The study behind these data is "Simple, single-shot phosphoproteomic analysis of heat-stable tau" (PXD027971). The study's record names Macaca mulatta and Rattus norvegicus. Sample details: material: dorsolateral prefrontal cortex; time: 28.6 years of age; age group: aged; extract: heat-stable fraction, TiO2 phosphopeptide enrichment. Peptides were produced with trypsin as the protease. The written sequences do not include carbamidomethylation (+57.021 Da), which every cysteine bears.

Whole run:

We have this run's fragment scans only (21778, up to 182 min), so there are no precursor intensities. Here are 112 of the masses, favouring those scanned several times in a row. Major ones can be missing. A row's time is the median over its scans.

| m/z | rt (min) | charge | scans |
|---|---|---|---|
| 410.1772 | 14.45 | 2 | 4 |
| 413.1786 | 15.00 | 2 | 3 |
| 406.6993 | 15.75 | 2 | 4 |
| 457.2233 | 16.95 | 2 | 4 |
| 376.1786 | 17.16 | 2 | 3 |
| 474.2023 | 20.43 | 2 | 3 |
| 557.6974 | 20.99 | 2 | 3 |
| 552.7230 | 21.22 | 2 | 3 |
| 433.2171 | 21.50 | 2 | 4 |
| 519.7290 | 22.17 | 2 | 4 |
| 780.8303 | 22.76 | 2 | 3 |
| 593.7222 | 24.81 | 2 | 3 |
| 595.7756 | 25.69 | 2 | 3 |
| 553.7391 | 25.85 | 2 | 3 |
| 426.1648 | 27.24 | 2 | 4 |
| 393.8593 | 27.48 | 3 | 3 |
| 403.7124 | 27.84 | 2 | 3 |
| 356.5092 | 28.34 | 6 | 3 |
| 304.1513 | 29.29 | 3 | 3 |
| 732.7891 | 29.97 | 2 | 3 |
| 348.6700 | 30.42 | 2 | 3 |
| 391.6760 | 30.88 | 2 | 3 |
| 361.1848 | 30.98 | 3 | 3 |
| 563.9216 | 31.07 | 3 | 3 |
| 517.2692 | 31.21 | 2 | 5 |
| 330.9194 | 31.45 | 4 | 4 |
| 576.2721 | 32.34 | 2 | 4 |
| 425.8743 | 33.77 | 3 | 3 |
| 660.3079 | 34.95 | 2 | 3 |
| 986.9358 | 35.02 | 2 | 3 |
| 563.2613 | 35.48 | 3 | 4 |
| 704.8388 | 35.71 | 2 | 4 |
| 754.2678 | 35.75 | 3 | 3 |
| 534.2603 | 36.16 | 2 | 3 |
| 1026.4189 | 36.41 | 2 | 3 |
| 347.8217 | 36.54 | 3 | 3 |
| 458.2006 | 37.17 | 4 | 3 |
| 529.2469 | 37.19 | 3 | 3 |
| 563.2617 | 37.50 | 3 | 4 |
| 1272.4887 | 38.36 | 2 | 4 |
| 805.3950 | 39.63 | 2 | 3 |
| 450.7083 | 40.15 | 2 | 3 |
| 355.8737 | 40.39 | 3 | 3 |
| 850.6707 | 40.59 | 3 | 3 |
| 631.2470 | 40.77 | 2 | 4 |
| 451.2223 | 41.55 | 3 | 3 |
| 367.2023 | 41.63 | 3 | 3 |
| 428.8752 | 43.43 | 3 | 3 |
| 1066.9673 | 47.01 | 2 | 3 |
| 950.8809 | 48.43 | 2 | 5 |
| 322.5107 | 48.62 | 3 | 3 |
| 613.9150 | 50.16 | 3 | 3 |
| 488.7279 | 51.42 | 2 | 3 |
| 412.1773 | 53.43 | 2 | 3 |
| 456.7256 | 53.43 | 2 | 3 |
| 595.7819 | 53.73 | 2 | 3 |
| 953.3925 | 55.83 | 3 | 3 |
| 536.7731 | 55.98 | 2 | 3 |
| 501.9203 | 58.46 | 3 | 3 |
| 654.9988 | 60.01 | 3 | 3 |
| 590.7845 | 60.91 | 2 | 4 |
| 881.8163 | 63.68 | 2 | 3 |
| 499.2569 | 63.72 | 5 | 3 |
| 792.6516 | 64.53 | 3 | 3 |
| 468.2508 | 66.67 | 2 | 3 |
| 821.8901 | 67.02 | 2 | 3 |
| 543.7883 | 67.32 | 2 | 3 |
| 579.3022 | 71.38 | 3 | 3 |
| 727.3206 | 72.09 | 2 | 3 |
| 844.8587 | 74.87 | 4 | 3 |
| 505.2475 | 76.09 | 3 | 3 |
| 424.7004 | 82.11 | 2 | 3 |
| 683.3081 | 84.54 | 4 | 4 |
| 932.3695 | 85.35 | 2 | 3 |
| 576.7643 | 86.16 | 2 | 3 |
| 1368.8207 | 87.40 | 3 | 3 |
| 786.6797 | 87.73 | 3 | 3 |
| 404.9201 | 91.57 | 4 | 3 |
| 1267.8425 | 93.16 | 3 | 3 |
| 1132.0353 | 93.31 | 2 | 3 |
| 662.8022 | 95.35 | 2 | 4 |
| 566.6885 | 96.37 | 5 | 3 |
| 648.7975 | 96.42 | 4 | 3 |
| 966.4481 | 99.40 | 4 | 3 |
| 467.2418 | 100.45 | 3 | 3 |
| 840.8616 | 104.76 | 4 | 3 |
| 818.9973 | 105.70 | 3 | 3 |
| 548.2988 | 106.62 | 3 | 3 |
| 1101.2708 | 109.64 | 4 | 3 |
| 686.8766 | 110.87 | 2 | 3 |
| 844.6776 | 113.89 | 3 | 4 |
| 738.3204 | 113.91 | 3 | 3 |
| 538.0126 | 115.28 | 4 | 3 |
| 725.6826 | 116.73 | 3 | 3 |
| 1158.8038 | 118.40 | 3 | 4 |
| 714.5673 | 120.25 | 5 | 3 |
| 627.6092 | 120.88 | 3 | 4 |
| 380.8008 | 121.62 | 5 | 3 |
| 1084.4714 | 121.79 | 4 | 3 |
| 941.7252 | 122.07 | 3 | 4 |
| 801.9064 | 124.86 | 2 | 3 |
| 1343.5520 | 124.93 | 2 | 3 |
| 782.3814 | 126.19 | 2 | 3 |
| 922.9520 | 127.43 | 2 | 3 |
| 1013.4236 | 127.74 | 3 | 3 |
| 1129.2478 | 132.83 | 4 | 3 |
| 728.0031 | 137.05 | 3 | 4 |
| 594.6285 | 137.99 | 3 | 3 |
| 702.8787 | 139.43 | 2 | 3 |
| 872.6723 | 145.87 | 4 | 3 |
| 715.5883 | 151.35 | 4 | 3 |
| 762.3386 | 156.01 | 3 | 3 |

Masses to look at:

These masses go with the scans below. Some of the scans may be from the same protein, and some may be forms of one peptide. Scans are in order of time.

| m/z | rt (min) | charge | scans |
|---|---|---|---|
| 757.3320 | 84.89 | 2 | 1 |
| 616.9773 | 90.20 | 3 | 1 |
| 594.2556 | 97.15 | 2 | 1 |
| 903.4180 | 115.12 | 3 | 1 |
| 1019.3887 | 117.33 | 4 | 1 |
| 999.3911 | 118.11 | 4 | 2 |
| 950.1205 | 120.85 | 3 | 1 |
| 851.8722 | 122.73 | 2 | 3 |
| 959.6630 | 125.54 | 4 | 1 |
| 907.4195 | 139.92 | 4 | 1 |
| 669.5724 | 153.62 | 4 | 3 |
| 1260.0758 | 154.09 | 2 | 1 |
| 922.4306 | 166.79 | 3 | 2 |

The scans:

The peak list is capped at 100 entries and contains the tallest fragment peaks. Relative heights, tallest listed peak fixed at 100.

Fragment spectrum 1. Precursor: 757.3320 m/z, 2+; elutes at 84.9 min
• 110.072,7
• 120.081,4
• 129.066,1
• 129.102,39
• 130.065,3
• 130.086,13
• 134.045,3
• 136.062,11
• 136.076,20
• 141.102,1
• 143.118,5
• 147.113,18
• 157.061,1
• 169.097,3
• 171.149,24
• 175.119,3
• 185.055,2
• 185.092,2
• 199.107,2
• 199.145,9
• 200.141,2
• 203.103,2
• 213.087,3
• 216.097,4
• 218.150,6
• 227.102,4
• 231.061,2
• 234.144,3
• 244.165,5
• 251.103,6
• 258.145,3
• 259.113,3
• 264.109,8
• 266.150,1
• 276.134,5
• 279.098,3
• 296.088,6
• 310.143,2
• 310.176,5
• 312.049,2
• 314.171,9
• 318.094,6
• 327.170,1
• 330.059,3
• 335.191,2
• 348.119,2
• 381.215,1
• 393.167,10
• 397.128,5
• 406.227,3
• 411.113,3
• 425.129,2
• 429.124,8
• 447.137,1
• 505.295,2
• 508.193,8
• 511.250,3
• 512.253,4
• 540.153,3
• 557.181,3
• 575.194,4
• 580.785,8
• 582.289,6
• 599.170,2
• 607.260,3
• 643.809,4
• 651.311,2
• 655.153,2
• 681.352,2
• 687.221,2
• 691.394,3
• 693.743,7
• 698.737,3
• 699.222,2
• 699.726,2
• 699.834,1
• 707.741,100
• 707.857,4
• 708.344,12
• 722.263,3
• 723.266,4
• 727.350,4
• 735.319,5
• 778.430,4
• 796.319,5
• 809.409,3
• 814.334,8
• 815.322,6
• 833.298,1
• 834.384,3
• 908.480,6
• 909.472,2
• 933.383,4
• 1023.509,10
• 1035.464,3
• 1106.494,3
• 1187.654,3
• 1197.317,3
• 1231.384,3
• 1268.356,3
Marked peaks:
147.113	y1
310.176	y2
381.215	y3
582.289	y5
681.352	y6
809.409	y7
908.480	y8
1023.509	y9
512.253	y9++
580.785	y10++
833.298	b6
129.102	y1-H2O
130.086	y1-NH3
393.167	b3-H3PO4
508.193	b4-H3PO4
607.260	b5-H3PO4
687.221	b5-H2O
735.319	b6-H3PO4
834.384	b7-H3PO4
1035.464	b9-H3PO4
1106.494	b10-H3PO4
708.344	parent-H3PO4++
110.072	imm(H)
136.076	imm(Y)
Leading candidate: S(ph)WHDVQVSNAYK
Estimated confidence: highly likely
Not ruled out: -

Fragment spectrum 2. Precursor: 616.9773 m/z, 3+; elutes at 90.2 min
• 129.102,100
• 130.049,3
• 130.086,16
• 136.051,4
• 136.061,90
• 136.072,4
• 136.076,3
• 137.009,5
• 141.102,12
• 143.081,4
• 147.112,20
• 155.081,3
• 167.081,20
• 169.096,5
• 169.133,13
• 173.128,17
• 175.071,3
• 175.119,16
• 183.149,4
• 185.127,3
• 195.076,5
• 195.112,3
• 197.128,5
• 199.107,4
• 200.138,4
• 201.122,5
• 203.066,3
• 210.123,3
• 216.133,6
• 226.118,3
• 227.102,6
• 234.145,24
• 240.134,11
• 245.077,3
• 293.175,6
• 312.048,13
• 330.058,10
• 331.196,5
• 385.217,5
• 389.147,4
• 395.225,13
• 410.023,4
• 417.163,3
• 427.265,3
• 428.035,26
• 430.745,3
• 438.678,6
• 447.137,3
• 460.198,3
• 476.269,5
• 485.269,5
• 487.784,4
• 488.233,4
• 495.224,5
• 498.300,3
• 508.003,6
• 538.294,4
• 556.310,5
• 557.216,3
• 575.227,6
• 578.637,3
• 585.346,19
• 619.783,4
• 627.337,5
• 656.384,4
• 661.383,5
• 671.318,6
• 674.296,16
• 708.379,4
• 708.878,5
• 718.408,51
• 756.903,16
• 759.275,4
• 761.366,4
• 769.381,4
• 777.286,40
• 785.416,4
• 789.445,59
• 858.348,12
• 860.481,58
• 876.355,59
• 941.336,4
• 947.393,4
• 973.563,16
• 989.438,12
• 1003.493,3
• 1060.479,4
Marked peaks:
147.112	y1
234.145	y2
476.269	y4
661.383	y6
331.196	y6++
718.408	y7
789.445	y8
395.225	y8++
860.481	y9
430.745	y9++
973.563	y10
578.637	y17+++
203.066	b2
460.198	b4
575.227	b5
777.286	b7
389.147	b7++
876.355	b8
438.678	b8++
989.438	b9
495.224	b9++
1060.479	b10
129.102	y1-H2O
130.086	y1-NH3
216.133	y2-H2O
557.216	b5-H2O
759.275	b7-H2O
858.348	b8-H2O
175.071	a2
143.081	internal AA
185.127	internal LA
245.077	internal ED
417.163	internal DSDV
447.137	internal EDSD
Leading candidate: DSKEDSDVLAAGGKIESK
Estimated confidence: almost certain
Not ruled out: -

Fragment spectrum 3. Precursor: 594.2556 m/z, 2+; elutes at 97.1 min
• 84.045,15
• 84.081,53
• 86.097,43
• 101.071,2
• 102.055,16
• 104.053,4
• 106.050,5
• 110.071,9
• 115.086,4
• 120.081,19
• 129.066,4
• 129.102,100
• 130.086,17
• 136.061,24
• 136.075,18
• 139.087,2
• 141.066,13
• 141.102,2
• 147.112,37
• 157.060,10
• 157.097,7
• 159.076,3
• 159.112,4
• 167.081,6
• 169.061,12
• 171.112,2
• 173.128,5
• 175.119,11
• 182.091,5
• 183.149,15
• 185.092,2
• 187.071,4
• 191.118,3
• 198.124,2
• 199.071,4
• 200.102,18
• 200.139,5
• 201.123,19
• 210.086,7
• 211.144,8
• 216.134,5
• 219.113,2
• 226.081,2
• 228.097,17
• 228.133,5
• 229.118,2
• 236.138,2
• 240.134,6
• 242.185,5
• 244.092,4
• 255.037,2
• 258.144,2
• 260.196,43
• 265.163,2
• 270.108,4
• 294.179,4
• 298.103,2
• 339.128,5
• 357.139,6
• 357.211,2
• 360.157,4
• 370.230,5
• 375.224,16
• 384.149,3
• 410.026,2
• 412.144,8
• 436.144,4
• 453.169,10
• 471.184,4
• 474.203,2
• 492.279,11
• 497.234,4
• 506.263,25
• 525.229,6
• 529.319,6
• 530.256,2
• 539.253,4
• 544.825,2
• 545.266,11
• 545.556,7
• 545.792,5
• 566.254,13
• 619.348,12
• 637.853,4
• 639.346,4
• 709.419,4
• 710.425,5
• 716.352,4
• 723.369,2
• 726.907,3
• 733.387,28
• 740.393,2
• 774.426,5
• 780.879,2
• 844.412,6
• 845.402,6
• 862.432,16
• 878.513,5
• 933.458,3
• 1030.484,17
Marked peaks:
147.112	y1
260.196	y2
375.224	y3
506.263	y4
619.348	y5
733.387	y6
862.432	y7
933.458	y8
255.037	b2
129.102	y1-H2O
130.086	y1-NH3
242.185	y2-H2O
357.211	y3-H2O
844.412	y7-H2O
845.402	y7-NH3
157.060	b2-H3PO4
228.097	b3-H3PO4
357.139	b4-H3PO4
471.184	b5-H3PO4
545.266	parent-H3PO4++
360.157	internal IMD
474.203	internal NIMD
84.045	imm(E-H2O)
84.081	imm(K-NH3)
86.097	imm(L/I)
102.055	imm(E)
104.053	imm(M)
Leading candidate: SS(ph)AENIMDLK
Estimated confidence: more likely than not
Not ruled out: S(ph)SAENIMDLK (less likely)
The peaks do not settle the modification site.

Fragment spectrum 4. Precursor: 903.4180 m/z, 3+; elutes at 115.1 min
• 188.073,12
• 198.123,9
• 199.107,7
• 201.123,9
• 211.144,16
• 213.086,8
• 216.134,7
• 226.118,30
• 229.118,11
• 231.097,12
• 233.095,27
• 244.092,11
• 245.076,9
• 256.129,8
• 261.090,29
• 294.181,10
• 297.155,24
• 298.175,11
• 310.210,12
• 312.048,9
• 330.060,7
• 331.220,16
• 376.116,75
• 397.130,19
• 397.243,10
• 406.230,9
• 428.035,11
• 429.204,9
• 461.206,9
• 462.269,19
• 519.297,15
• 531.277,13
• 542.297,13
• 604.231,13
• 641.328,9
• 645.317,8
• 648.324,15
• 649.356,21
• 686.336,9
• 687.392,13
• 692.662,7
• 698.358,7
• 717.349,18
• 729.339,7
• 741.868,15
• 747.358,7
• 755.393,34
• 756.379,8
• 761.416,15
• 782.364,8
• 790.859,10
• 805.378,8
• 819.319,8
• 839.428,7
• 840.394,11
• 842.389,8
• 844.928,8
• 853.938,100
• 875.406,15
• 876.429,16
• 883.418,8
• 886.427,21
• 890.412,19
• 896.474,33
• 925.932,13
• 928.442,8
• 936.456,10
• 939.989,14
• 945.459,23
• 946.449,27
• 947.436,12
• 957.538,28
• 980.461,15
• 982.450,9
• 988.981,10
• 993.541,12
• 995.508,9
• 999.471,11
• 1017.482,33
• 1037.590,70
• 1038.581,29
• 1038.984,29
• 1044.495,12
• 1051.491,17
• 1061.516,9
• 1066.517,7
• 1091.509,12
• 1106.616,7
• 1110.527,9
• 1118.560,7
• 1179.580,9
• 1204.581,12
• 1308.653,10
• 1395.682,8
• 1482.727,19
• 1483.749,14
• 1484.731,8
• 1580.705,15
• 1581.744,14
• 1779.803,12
Marked peaks:
294.181	y2
462.269	y4
687.392	y6
1037.590	y9
519.297	y9++
1204.581	y10
1580.705	y14
790.859	y14++
840.394	y15++
945.459	y17++
988.981	y18++
1110.527	y20++
261.090	b2
376.116	b3
604.231	b5
819.319	b7
1106.616	y10-H3PO4
1308.653	y12-H3PO4
1395.682	y13-H3PO4
698.358	y13-H3PO4++
1482.727	y14-H3PO4
741.868	y14-H3PO4++
896.474	y17-H3PO4++
936.456	y17-H2O++
939.989	y18-H3PO4++
980.461	y18-NH3++
1044.495	y19-NH3++
1061.516	y20-H3PO4++
233.095	a2
297.155	internal QPA
298.175	internal SPL
310.210	internal PLV
397.243	internal SPLV
Leading candidate: MEDLDQSPLVSSSDS(ph)PPRPQPAFK
Estimated confidence: almost certain
Not ruled out: -

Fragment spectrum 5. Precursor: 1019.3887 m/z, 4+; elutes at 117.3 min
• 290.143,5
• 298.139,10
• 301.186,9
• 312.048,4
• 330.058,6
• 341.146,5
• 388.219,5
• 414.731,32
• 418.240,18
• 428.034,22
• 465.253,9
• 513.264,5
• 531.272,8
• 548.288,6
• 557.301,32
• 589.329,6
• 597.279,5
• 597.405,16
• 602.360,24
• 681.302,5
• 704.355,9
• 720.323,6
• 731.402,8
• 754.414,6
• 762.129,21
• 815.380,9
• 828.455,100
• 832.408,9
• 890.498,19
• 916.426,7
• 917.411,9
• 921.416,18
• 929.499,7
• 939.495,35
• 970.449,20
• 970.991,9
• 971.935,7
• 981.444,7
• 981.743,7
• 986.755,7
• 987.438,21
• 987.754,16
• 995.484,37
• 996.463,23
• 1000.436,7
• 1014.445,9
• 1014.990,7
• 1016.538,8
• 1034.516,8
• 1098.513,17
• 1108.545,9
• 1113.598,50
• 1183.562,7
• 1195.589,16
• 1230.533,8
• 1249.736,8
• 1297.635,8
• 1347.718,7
Marked peaks: -
Leading candidate: none found

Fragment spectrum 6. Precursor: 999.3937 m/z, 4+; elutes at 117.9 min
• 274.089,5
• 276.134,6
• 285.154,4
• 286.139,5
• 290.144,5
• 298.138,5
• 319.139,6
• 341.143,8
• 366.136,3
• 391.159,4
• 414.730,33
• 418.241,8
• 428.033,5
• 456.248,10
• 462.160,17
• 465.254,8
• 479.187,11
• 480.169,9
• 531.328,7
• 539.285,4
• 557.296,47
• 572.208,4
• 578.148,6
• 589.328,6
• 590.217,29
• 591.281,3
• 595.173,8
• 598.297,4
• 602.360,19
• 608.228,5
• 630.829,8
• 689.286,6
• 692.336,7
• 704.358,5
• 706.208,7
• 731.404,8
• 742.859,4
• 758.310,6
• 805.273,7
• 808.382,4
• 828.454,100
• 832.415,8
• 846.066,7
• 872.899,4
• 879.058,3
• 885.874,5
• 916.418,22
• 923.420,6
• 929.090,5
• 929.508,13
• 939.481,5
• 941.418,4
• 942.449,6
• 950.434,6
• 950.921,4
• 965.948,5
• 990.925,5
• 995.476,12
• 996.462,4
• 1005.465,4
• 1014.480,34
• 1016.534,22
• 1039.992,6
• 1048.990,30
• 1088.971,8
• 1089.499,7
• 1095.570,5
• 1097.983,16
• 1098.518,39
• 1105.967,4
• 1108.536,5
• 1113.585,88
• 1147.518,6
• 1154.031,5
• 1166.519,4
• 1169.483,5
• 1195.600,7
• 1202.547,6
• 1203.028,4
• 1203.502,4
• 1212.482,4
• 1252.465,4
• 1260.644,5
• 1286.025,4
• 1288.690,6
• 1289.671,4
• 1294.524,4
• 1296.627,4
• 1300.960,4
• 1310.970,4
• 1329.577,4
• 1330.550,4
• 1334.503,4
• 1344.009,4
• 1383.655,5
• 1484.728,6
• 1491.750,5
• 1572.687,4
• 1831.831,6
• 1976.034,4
Marked peaks:
290.144	y2
418.241	y3
531.328	y4
602.360	y5
731.404	y6
828.454	y7
414.730	y7++
929.508	y8
465.254	y8++
1016.534	y9
1113.585	y10
557.296	y10++
1260.644	y11
630.829	y11++
276.134	b3
391.159	b4
591.281	b6
1329.577	b12
1572.687	b14
456.248	y8-H2O++
1095.570	y10-H2O
885.874	b16-H3PO4++
286.139	internal PST
298.138	internal PEA
Leading candidate: GFADSLEQTNHEKDS(ph)ESS(ph)NDDTS(ph)FPSTPEAIKDR
Estimated confidence: less likely
Not ruled out: GFADSLEQTNHEKDS(ph)ES(ph)S(ph)NDDTSFPSTPEAIKDR (less likely); GFADSLEQTNHEKDS(ph)ES(ph)SNDDTS(ph)FPSTPEAIKDR (less likely); GFADSLEQTNHEKDS(ph)ESSNDDT(ph)S(ph)FPSTPEAIKDR (less likely)
The peaks do not settle the modification site.

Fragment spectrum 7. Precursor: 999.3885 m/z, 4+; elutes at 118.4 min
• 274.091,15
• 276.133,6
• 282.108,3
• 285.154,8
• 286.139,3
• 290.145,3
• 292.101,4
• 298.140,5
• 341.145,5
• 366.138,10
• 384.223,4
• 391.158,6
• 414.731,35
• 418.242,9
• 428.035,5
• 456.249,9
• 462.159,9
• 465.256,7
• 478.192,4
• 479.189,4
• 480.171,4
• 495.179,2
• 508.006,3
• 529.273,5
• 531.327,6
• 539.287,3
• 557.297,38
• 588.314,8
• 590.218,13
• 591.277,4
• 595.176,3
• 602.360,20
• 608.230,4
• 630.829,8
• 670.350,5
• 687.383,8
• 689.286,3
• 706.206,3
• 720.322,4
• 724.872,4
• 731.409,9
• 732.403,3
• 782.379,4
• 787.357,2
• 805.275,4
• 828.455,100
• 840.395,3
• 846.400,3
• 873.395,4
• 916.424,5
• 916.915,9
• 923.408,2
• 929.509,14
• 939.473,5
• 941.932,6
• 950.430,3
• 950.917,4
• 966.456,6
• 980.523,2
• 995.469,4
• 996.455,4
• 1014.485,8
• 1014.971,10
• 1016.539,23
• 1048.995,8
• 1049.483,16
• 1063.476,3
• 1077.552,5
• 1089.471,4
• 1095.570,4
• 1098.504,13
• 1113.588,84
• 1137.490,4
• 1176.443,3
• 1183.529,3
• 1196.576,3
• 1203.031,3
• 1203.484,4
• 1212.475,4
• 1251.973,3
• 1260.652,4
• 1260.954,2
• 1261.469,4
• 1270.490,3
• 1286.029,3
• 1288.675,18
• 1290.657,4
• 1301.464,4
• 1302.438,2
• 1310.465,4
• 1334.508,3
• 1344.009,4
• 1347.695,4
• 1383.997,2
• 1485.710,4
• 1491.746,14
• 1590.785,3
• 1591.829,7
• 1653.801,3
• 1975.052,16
Marked peaks:
290.145	y2
418.242	y3
531.327	y4
602.360	y5
731.409	y6
828.455	y7
414.731	y7++
929.509	y8
465.256	y8++
1016.539	y9
1113.588	y10
557.297	y10++
1260.652	y11
630.829	y11++
1347.695	y12
724.872	y13++
782.379	y14++
276.133	b3
391.158	b4
478.192	b5
591.277	b6
720.322	b7
1063.476	b10
456.249	y8-H2O++
1095.570	y10-H2O
1260.954	y21-NH3++
286.139	internal PST
298.140	internal PEA
Leading candidate: GFADSLEQTNHEKDS(ph)ES(ph)S(ph)NDDTSFPSTPEAIKDR
Estimated confidence: about even
Not ruled out: GFADSLEQT(ph)NHEKDS(ph)ESS(ph)NDDTSFPSTPEAIKDR (less likely); GFADSLEQT(ph)NHEKDS(ph)ES(ph)SNDDTSFPSTPEAIKDR (less likely); GFADSLEQT(ph)NHEKDSES(ph)S(ph)NDDTSFPSTPEAIKDR (less likely)
The peaks do not settle the modification site.

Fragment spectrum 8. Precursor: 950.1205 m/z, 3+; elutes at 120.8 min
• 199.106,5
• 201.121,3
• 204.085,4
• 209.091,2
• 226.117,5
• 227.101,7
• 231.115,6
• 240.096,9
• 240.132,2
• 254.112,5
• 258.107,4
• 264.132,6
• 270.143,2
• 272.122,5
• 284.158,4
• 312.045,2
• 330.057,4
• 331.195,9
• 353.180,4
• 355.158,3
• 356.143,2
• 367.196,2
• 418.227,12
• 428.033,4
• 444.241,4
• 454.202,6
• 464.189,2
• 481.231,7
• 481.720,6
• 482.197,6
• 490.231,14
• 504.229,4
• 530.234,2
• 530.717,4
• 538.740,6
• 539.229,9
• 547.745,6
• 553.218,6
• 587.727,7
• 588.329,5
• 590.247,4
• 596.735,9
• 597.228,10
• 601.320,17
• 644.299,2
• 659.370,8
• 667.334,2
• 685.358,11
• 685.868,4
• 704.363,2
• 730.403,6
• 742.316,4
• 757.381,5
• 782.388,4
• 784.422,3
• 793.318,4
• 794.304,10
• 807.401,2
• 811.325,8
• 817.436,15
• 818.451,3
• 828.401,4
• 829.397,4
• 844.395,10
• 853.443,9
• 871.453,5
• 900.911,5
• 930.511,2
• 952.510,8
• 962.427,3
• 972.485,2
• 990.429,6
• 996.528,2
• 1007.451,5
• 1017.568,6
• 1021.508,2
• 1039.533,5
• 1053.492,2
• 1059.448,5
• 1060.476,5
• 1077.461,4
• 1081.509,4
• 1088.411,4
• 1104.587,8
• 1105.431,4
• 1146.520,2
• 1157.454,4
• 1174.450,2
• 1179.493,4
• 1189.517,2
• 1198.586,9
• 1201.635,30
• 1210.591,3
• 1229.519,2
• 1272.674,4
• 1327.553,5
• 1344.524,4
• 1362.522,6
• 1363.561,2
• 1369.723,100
Marked peaks:
331.195	y3
418.227	y4
588.329	y6
659.370	y7
730.403	y8
817.436	y9
930.511	y10
1017.568	y11
1104.587	y12
1201.635	y13
601.320	y13++
1272.674	y14
1369.723	y15
685.358	y15++
226.117	b2
742.316	b6
1105.431	b9
209.091	b2-NH3
482.197	b4-NH3
597.228	b5-NH3
811.325	b7-H3PO4
1007.451	b9-H3PO4
1088.411	b9-NH3
1174.450	b10-H2O
1362.522	b12-H2O
201.121	internal TV
254.112	internal PSS-H2O
272.122	internal PSS
284.158	internal PVS
353.180	internal PAPS
Leading candidate: QPSWDQS(ph)PVSSTVPAPSSLSAAAVSPSK
Estimated confidence: almost certain
Not ruled out: -

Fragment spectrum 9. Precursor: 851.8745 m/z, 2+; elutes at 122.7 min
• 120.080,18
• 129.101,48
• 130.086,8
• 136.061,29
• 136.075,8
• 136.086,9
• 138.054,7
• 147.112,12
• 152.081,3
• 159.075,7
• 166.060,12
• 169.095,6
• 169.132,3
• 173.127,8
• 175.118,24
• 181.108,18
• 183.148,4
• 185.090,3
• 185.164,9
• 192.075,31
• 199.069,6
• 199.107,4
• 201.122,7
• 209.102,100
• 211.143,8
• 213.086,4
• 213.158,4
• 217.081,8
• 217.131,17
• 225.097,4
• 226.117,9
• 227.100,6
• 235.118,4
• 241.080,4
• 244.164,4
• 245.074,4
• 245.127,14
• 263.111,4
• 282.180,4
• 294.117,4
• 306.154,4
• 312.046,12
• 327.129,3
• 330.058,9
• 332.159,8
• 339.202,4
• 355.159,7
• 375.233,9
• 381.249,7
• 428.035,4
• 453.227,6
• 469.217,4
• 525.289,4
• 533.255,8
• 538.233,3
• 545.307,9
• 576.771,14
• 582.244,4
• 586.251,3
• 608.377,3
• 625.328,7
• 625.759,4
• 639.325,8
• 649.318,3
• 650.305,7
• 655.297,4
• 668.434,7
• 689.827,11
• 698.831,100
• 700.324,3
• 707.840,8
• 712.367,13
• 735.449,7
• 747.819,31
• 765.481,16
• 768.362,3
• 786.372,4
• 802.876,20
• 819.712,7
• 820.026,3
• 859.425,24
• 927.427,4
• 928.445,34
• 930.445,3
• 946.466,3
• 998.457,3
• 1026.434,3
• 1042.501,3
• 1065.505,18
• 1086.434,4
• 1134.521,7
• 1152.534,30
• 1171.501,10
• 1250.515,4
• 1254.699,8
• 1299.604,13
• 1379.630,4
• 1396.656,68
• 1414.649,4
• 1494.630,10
Marked peaks:
175.118	y1
375.233	y3
625.328	y5
859.425	y7
582.244	y9++
1250.515	y10
625.759	y10++
1494.630	y12
747.819	y12++
209.102	b2
306.154	b3
453.227	b4
928.445	y8-H3PO4
1065.505	y9-H3PO4
533.255	y9-H3PO4++
1152.534	y10-H3PO4
576.771	y10-H3PO4++
1299.604	y11-H3PO4
650.305	y11-H3PO4++
1396.656	y12-H3PO4
698.831	y12-H3PO4++
181.108	a2
802.876	parent-H3PO4++
173.127	internal SI-CO
201.122	internal SI
217.131	internal PF-CO
225.097	internal SH
235.118	internal HP
245.127	internal PF
332.159	internal PFS
469.217	internal HPFS
120.080	imm(F)
136.075	imm(Y)
Leading candidate: AHPFSHS(ph)FSSYSIR
Estimated confidence: almost certain
Not ruled out: -

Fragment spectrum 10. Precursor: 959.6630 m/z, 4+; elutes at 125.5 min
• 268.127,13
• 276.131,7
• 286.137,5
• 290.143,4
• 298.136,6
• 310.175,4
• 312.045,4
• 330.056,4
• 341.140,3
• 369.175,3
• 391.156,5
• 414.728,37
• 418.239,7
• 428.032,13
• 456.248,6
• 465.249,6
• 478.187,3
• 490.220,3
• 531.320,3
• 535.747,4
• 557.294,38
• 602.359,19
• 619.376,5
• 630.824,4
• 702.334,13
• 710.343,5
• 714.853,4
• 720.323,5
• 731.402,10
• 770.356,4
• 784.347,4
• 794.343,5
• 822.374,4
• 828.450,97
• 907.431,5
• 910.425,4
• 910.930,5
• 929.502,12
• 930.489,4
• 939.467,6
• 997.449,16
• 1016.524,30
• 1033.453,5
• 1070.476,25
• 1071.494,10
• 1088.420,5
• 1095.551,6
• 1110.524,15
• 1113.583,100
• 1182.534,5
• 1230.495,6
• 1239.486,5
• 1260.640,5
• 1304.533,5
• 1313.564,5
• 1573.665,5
Marked peaks:
290.143	y2
418.239	y3
531.320	y4
602.359	y5
731.402	y6
828.450	y7
414.728	y7++
929.502	y8
465.249	y8++
1016.524	y9
1113.583	y10
557.294	y10++
1260.640	y11
630.824	y11++
822.374	y14++
276.131	b3
391.156	b4
478.187	b5
720.323	b7
456.248	y8-H2O++
1095.551	y10-H2O
1573.665	y28-H3PO4++
1182.534	b11-H2O
268.127	internal PST-H2O
286.137	internal PST
298.136	internal PEA
Leading candidate: GFADSLEQTNHEKDSESSNDDTS(ph)FPSTPEAIKDR selected as M+1
Estimated confidence: less likely
Not ruled out: GFADSLEQTNHEKDSES(ph)SNDDTSFPSTPEAIKDR selected as M+1 (less likely); GFADSLEQTNHEKDS(ph)ESSNDDTSFPSTPEAIKDR selected as M+1 (less likely); GFADSLEQTNHEKDSESS(ph)NDDTSFPSTPEAIKDR selected as M+1 (less likely)
The peaks do not settle the modification site.

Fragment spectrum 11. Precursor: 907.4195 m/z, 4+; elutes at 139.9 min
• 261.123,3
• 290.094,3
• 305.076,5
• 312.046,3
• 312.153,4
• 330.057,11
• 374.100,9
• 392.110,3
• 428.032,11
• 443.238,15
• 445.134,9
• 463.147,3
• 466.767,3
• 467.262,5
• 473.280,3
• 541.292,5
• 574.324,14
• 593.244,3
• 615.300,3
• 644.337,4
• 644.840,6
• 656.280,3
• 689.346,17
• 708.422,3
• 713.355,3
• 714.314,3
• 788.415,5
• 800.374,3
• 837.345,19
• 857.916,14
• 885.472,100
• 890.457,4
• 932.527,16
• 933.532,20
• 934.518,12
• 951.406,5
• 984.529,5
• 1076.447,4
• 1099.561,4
Marked peaks:
473.280	y5
574.324	y6
689.346	y7
788.415	y8
885.472	y9
443.238	y9++
984.529	y10
1099.561	y11
305.076	b2
392.110	b3
463.147	b4
374.100	b3-H2O
445.134	b4-H2O
290.094	internal SDS
312.153	internal DVP
Leading candidate: (ac)-M(ox)DSAGQDINLNS(ph)PNKGLLSDSMTDVPVDTGVAAR
Estimated confidence: about even
Not ruled out: (ac)-M(ox)DSAGQDINLNSPNKGLLSDS(ph)MTDVPVDTGVAAR (less likely); (ac)-M(ox)DSAGQDINLNSPNKGLLS(ph)DSMTDVPVDTGVAAR (less likely)
The peaks do not settle the modification site.

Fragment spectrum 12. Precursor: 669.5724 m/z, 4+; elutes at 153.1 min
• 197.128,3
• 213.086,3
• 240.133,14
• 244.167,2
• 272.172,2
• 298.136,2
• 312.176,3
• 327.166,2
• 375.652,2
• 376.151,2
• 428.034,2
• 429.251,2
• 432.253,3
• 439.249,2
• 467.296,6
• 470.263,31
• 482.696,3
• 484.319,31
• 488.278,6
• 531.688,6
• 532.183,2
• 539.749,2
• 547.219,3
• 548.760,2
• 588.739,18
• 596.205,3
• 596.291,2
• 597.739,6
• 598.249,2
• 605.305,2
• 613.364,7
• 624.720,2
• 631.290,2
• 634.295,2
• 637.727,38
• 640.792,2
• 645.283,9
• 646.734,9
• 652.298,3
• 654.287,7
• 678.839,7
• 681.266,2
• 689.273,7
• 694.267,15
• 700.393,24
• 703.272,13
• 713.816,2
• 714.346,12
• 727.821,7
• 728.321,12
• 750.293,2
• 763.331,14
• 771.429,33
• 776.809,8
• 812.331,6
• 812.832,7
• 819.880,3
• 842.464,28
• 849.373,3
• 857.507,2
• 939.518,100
Marked peaks:
484.319	y4
613.364	y5
700.393	y6
771.429	y7
842.464	y8
939.518	y9
470.263	y9++
531.688	b9++
596.205	b10++
646.734	b11++
703.272	b12++
776.809	b13++
812.331	b14++
467.296	y4-NH3
439.249	b4-H3PO4
750.293	b7-H3PO4
375.652	b7-H3PO4++
849.373	b8-H3PO4
482.696	b9-H3PO4++
547.219	b10-H3PO4++
597.739	b11-H3PO4++
637.727	b11-H2O++
654.287	b12-H3PO4++
694.267	b12-H2O++
727.821	b13-H3PO4++
763.331	b14-H3PO4++
819.880	b15-H3PO4++
197.128	internal PV
240.133	internal PAA
327.166	internal PAAS
728.321	b13-H3PO4++ isotope
812.832	b14++ isotope
Leading candidate: RRGS(ph)SGS(ph)VDETLFALPAASEPVIR
Estimated confidence: about even
Not ruled out: RRGS(ph)S(ph)GSVDETLFALPAASEPVIR (less likely); RRGSS(ph)GS(ph)VDETLFALPAASEPVIR (less likely)
The peaks do not settle the modification site.

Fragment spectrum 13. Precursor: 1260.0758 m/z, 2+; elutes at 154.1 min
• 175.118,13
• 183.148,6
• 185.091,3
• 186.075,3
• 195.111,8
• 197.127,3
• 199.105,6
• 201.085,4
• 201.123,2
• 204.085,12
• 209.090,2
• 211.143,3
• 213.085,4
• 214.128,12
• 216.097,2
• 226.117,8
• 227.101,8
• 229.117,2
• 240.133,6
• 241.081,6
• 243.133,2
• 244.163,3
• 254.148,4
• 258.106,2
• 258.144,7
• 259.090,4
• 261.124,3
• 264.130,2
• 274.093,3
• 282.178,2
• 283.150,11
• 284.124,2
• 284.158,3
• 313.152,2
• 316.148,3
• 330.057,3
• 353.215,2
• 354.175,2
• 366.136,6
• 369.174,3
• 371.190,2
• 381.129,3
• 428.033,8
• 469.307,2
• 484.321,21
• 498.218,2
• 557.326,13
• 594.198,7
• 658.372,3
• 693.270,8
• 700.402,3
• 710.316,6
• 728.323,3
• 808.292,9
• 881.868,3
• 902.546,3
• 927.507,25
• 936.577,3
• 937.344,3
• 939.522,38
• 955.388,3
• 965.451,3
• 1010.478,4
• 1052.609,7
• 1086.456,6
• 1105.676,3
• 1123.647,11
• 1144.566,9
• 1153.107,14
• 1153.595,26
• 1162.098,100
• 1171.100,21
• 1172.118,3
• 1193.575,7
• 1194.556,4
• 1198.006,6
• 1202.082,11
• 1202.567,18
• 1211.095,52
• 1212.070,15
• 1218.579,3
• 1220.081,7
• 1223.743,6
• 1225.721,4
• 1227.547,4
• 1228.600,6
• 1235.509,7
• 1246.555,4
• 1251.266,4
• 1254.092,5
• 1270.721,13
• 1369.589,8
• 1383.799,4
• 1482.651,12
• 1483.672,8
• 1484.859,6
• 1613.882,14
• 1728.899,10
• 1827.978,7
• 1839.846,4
Marked peaks:
175.118	y1
484.321	y4
700.402	y6
939.522	y9
1052.609	y10
1123.647	y11
1270.721	y12
1383.799	y13
1484.859	y14
1613.882	y15
1728.899	y16
1827.978	y17
214.128	b2
381.129	b3
283.150	b3-H3PO4
594.198	b6-H3PO4
693.270	b7-H3PO4
808.292	b8-H3PO4
937.344	b9-H3PO4
1369.589	b13-H3PO4
1482.651	b14-H3PO4
1211.095	parent-H3PO4++
240.133	internal PAA
282.178	internal ALP
353.215	internal ALPA
Leading candidate: RGS(ph)SGS(ph)VDETLFALPAASEPVIR
Estimated confidence: about even
Not ruled out: RGS(ph)S(ph)GSVDETLFALPAASEPVIR (less likely)
The peaks do not settle the modification site.

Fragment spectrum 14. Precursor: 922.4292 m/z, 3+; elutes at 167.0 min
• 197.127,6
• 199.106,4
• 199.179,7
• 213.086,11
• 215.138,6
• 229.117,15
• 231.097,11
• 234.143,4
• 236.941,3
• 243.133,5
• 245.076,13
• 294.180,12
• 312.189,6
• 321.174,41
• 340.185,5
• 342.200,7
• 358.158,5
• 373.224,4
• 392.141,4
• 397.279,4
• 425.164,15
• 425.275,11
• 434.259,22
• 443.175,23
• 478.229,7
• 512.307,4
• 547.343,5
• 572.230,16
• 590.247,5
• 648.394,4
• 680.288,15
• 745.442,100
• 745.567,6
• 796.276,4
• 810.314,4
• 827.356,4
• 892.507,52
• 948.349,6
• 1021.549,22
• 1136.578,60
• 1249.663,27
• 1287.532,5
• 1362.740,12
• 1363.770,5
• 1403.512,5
Marked peaks:
234.143	y2
321.174	y3
434.259	y4
547.343	y5
648.394	y6
745.442	y7
373.224	y7++
892.507	y8
1021.549	y9
1136.578	y10
1249.663	y11
1362.740	y12
231.097	b2
810.314	b7
1403.512	b12
213.086	b2-H2O
443.175	b4-H2O
590.247	b5-H2O
197.127	internal TL-H2O
199.106	internal PT
215.138	internal TL
229.117	internal ID
243.133	internal IE
245.076	internal DE
294.180	internal PTL-H2O
312.189	internal PTL
340.185	internal PIE
342.200	internal IID
358.158	internal IDE
392.141	internal DEF
425.275	internal PTLI
512.307	internal PTLIS
Leading candidate: ETETFSDSS(ph)PIEIIDEFPTLISSK
Estimated confidence: more likely than not
Not ruled out: ETETFSDS(ph)SPIEIIDEFPTLISSK (less likely)
The peaks do not settle the modification site.

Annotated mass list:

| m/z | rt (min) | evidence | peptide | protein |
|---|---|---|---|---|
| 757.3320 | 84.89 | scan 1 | S(ph)WHDVQVSNAYK | a variant or close relative of Tumor protein D54 (A0A8J8XTN6) |
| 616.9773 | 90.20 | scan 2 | DSKEDSDVLAAGGKIESK | RTN4 |
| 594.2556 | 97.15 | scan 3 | SS(ph)AENIMDLK (site uncertain) | RTN4 |
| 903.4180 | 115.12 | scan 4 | MEDLDQSPLVSSSDS(ph)PPRPQPAFK | RTN4 |
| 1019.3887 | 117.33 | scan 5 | unassigned | - |
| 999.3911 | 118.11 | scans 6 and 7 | GFADSLEQTNHEKDS(ph)ES(ph)S(ph)NDDTSFPSTPEAIKDR (only a guess) | RTN4, if the peptide is right |
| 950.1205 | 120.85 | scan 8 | QPSWDQS(ph)PVSSTVPAPSSLSAAAVSPSK | a variant or close relative of RTN4 |
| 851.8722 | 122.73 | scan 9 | AHPFSHS(ph)FSSYSIR | Tumor protein D54 (A0A8J8XTN6) |
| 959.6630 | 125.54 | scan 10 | GFADSLEQTNHEKDSESSNDDTS(ph)FPSTPEAIKDR selected as M+1 (only a guess) | RTN4, if the peptide is right |
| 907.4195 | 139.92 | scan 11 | (ac)-M(ox)DSAGQDINLNS(ph)PNKGLLSDSMTDVPVDTGVAAR (site uncertain) | Tumor protein D54 (A0A8J8XTN6) |
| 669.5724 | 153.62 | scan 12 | RRGS(ph)SGS(ph)VDETLFALPAASEPVIR (site uncertain) | RTN4 |
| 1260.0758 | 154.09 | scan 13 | RGS(ph)SGS(ph)VDETLFALPAASEPVIR (site uncertain) | RTN4 |
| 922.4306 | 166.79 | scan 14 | ETETFSDSS(ph)PIEIIDEFPTLISSK (site uncertain) | RTN4 |

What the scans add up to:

- Scans 1, 9 and 11: 3 peptides of Tumor protein D54 (EGK_02172, A0A8J8XTN6) or of its close relatives.
- Scans 2, 3, 4, 8, 12, 13 and 14: 7 peptides of Reticulon (RTN4, F6UZQ6) or of its close relatives. Scans 6, 7 and 10 may belong here too.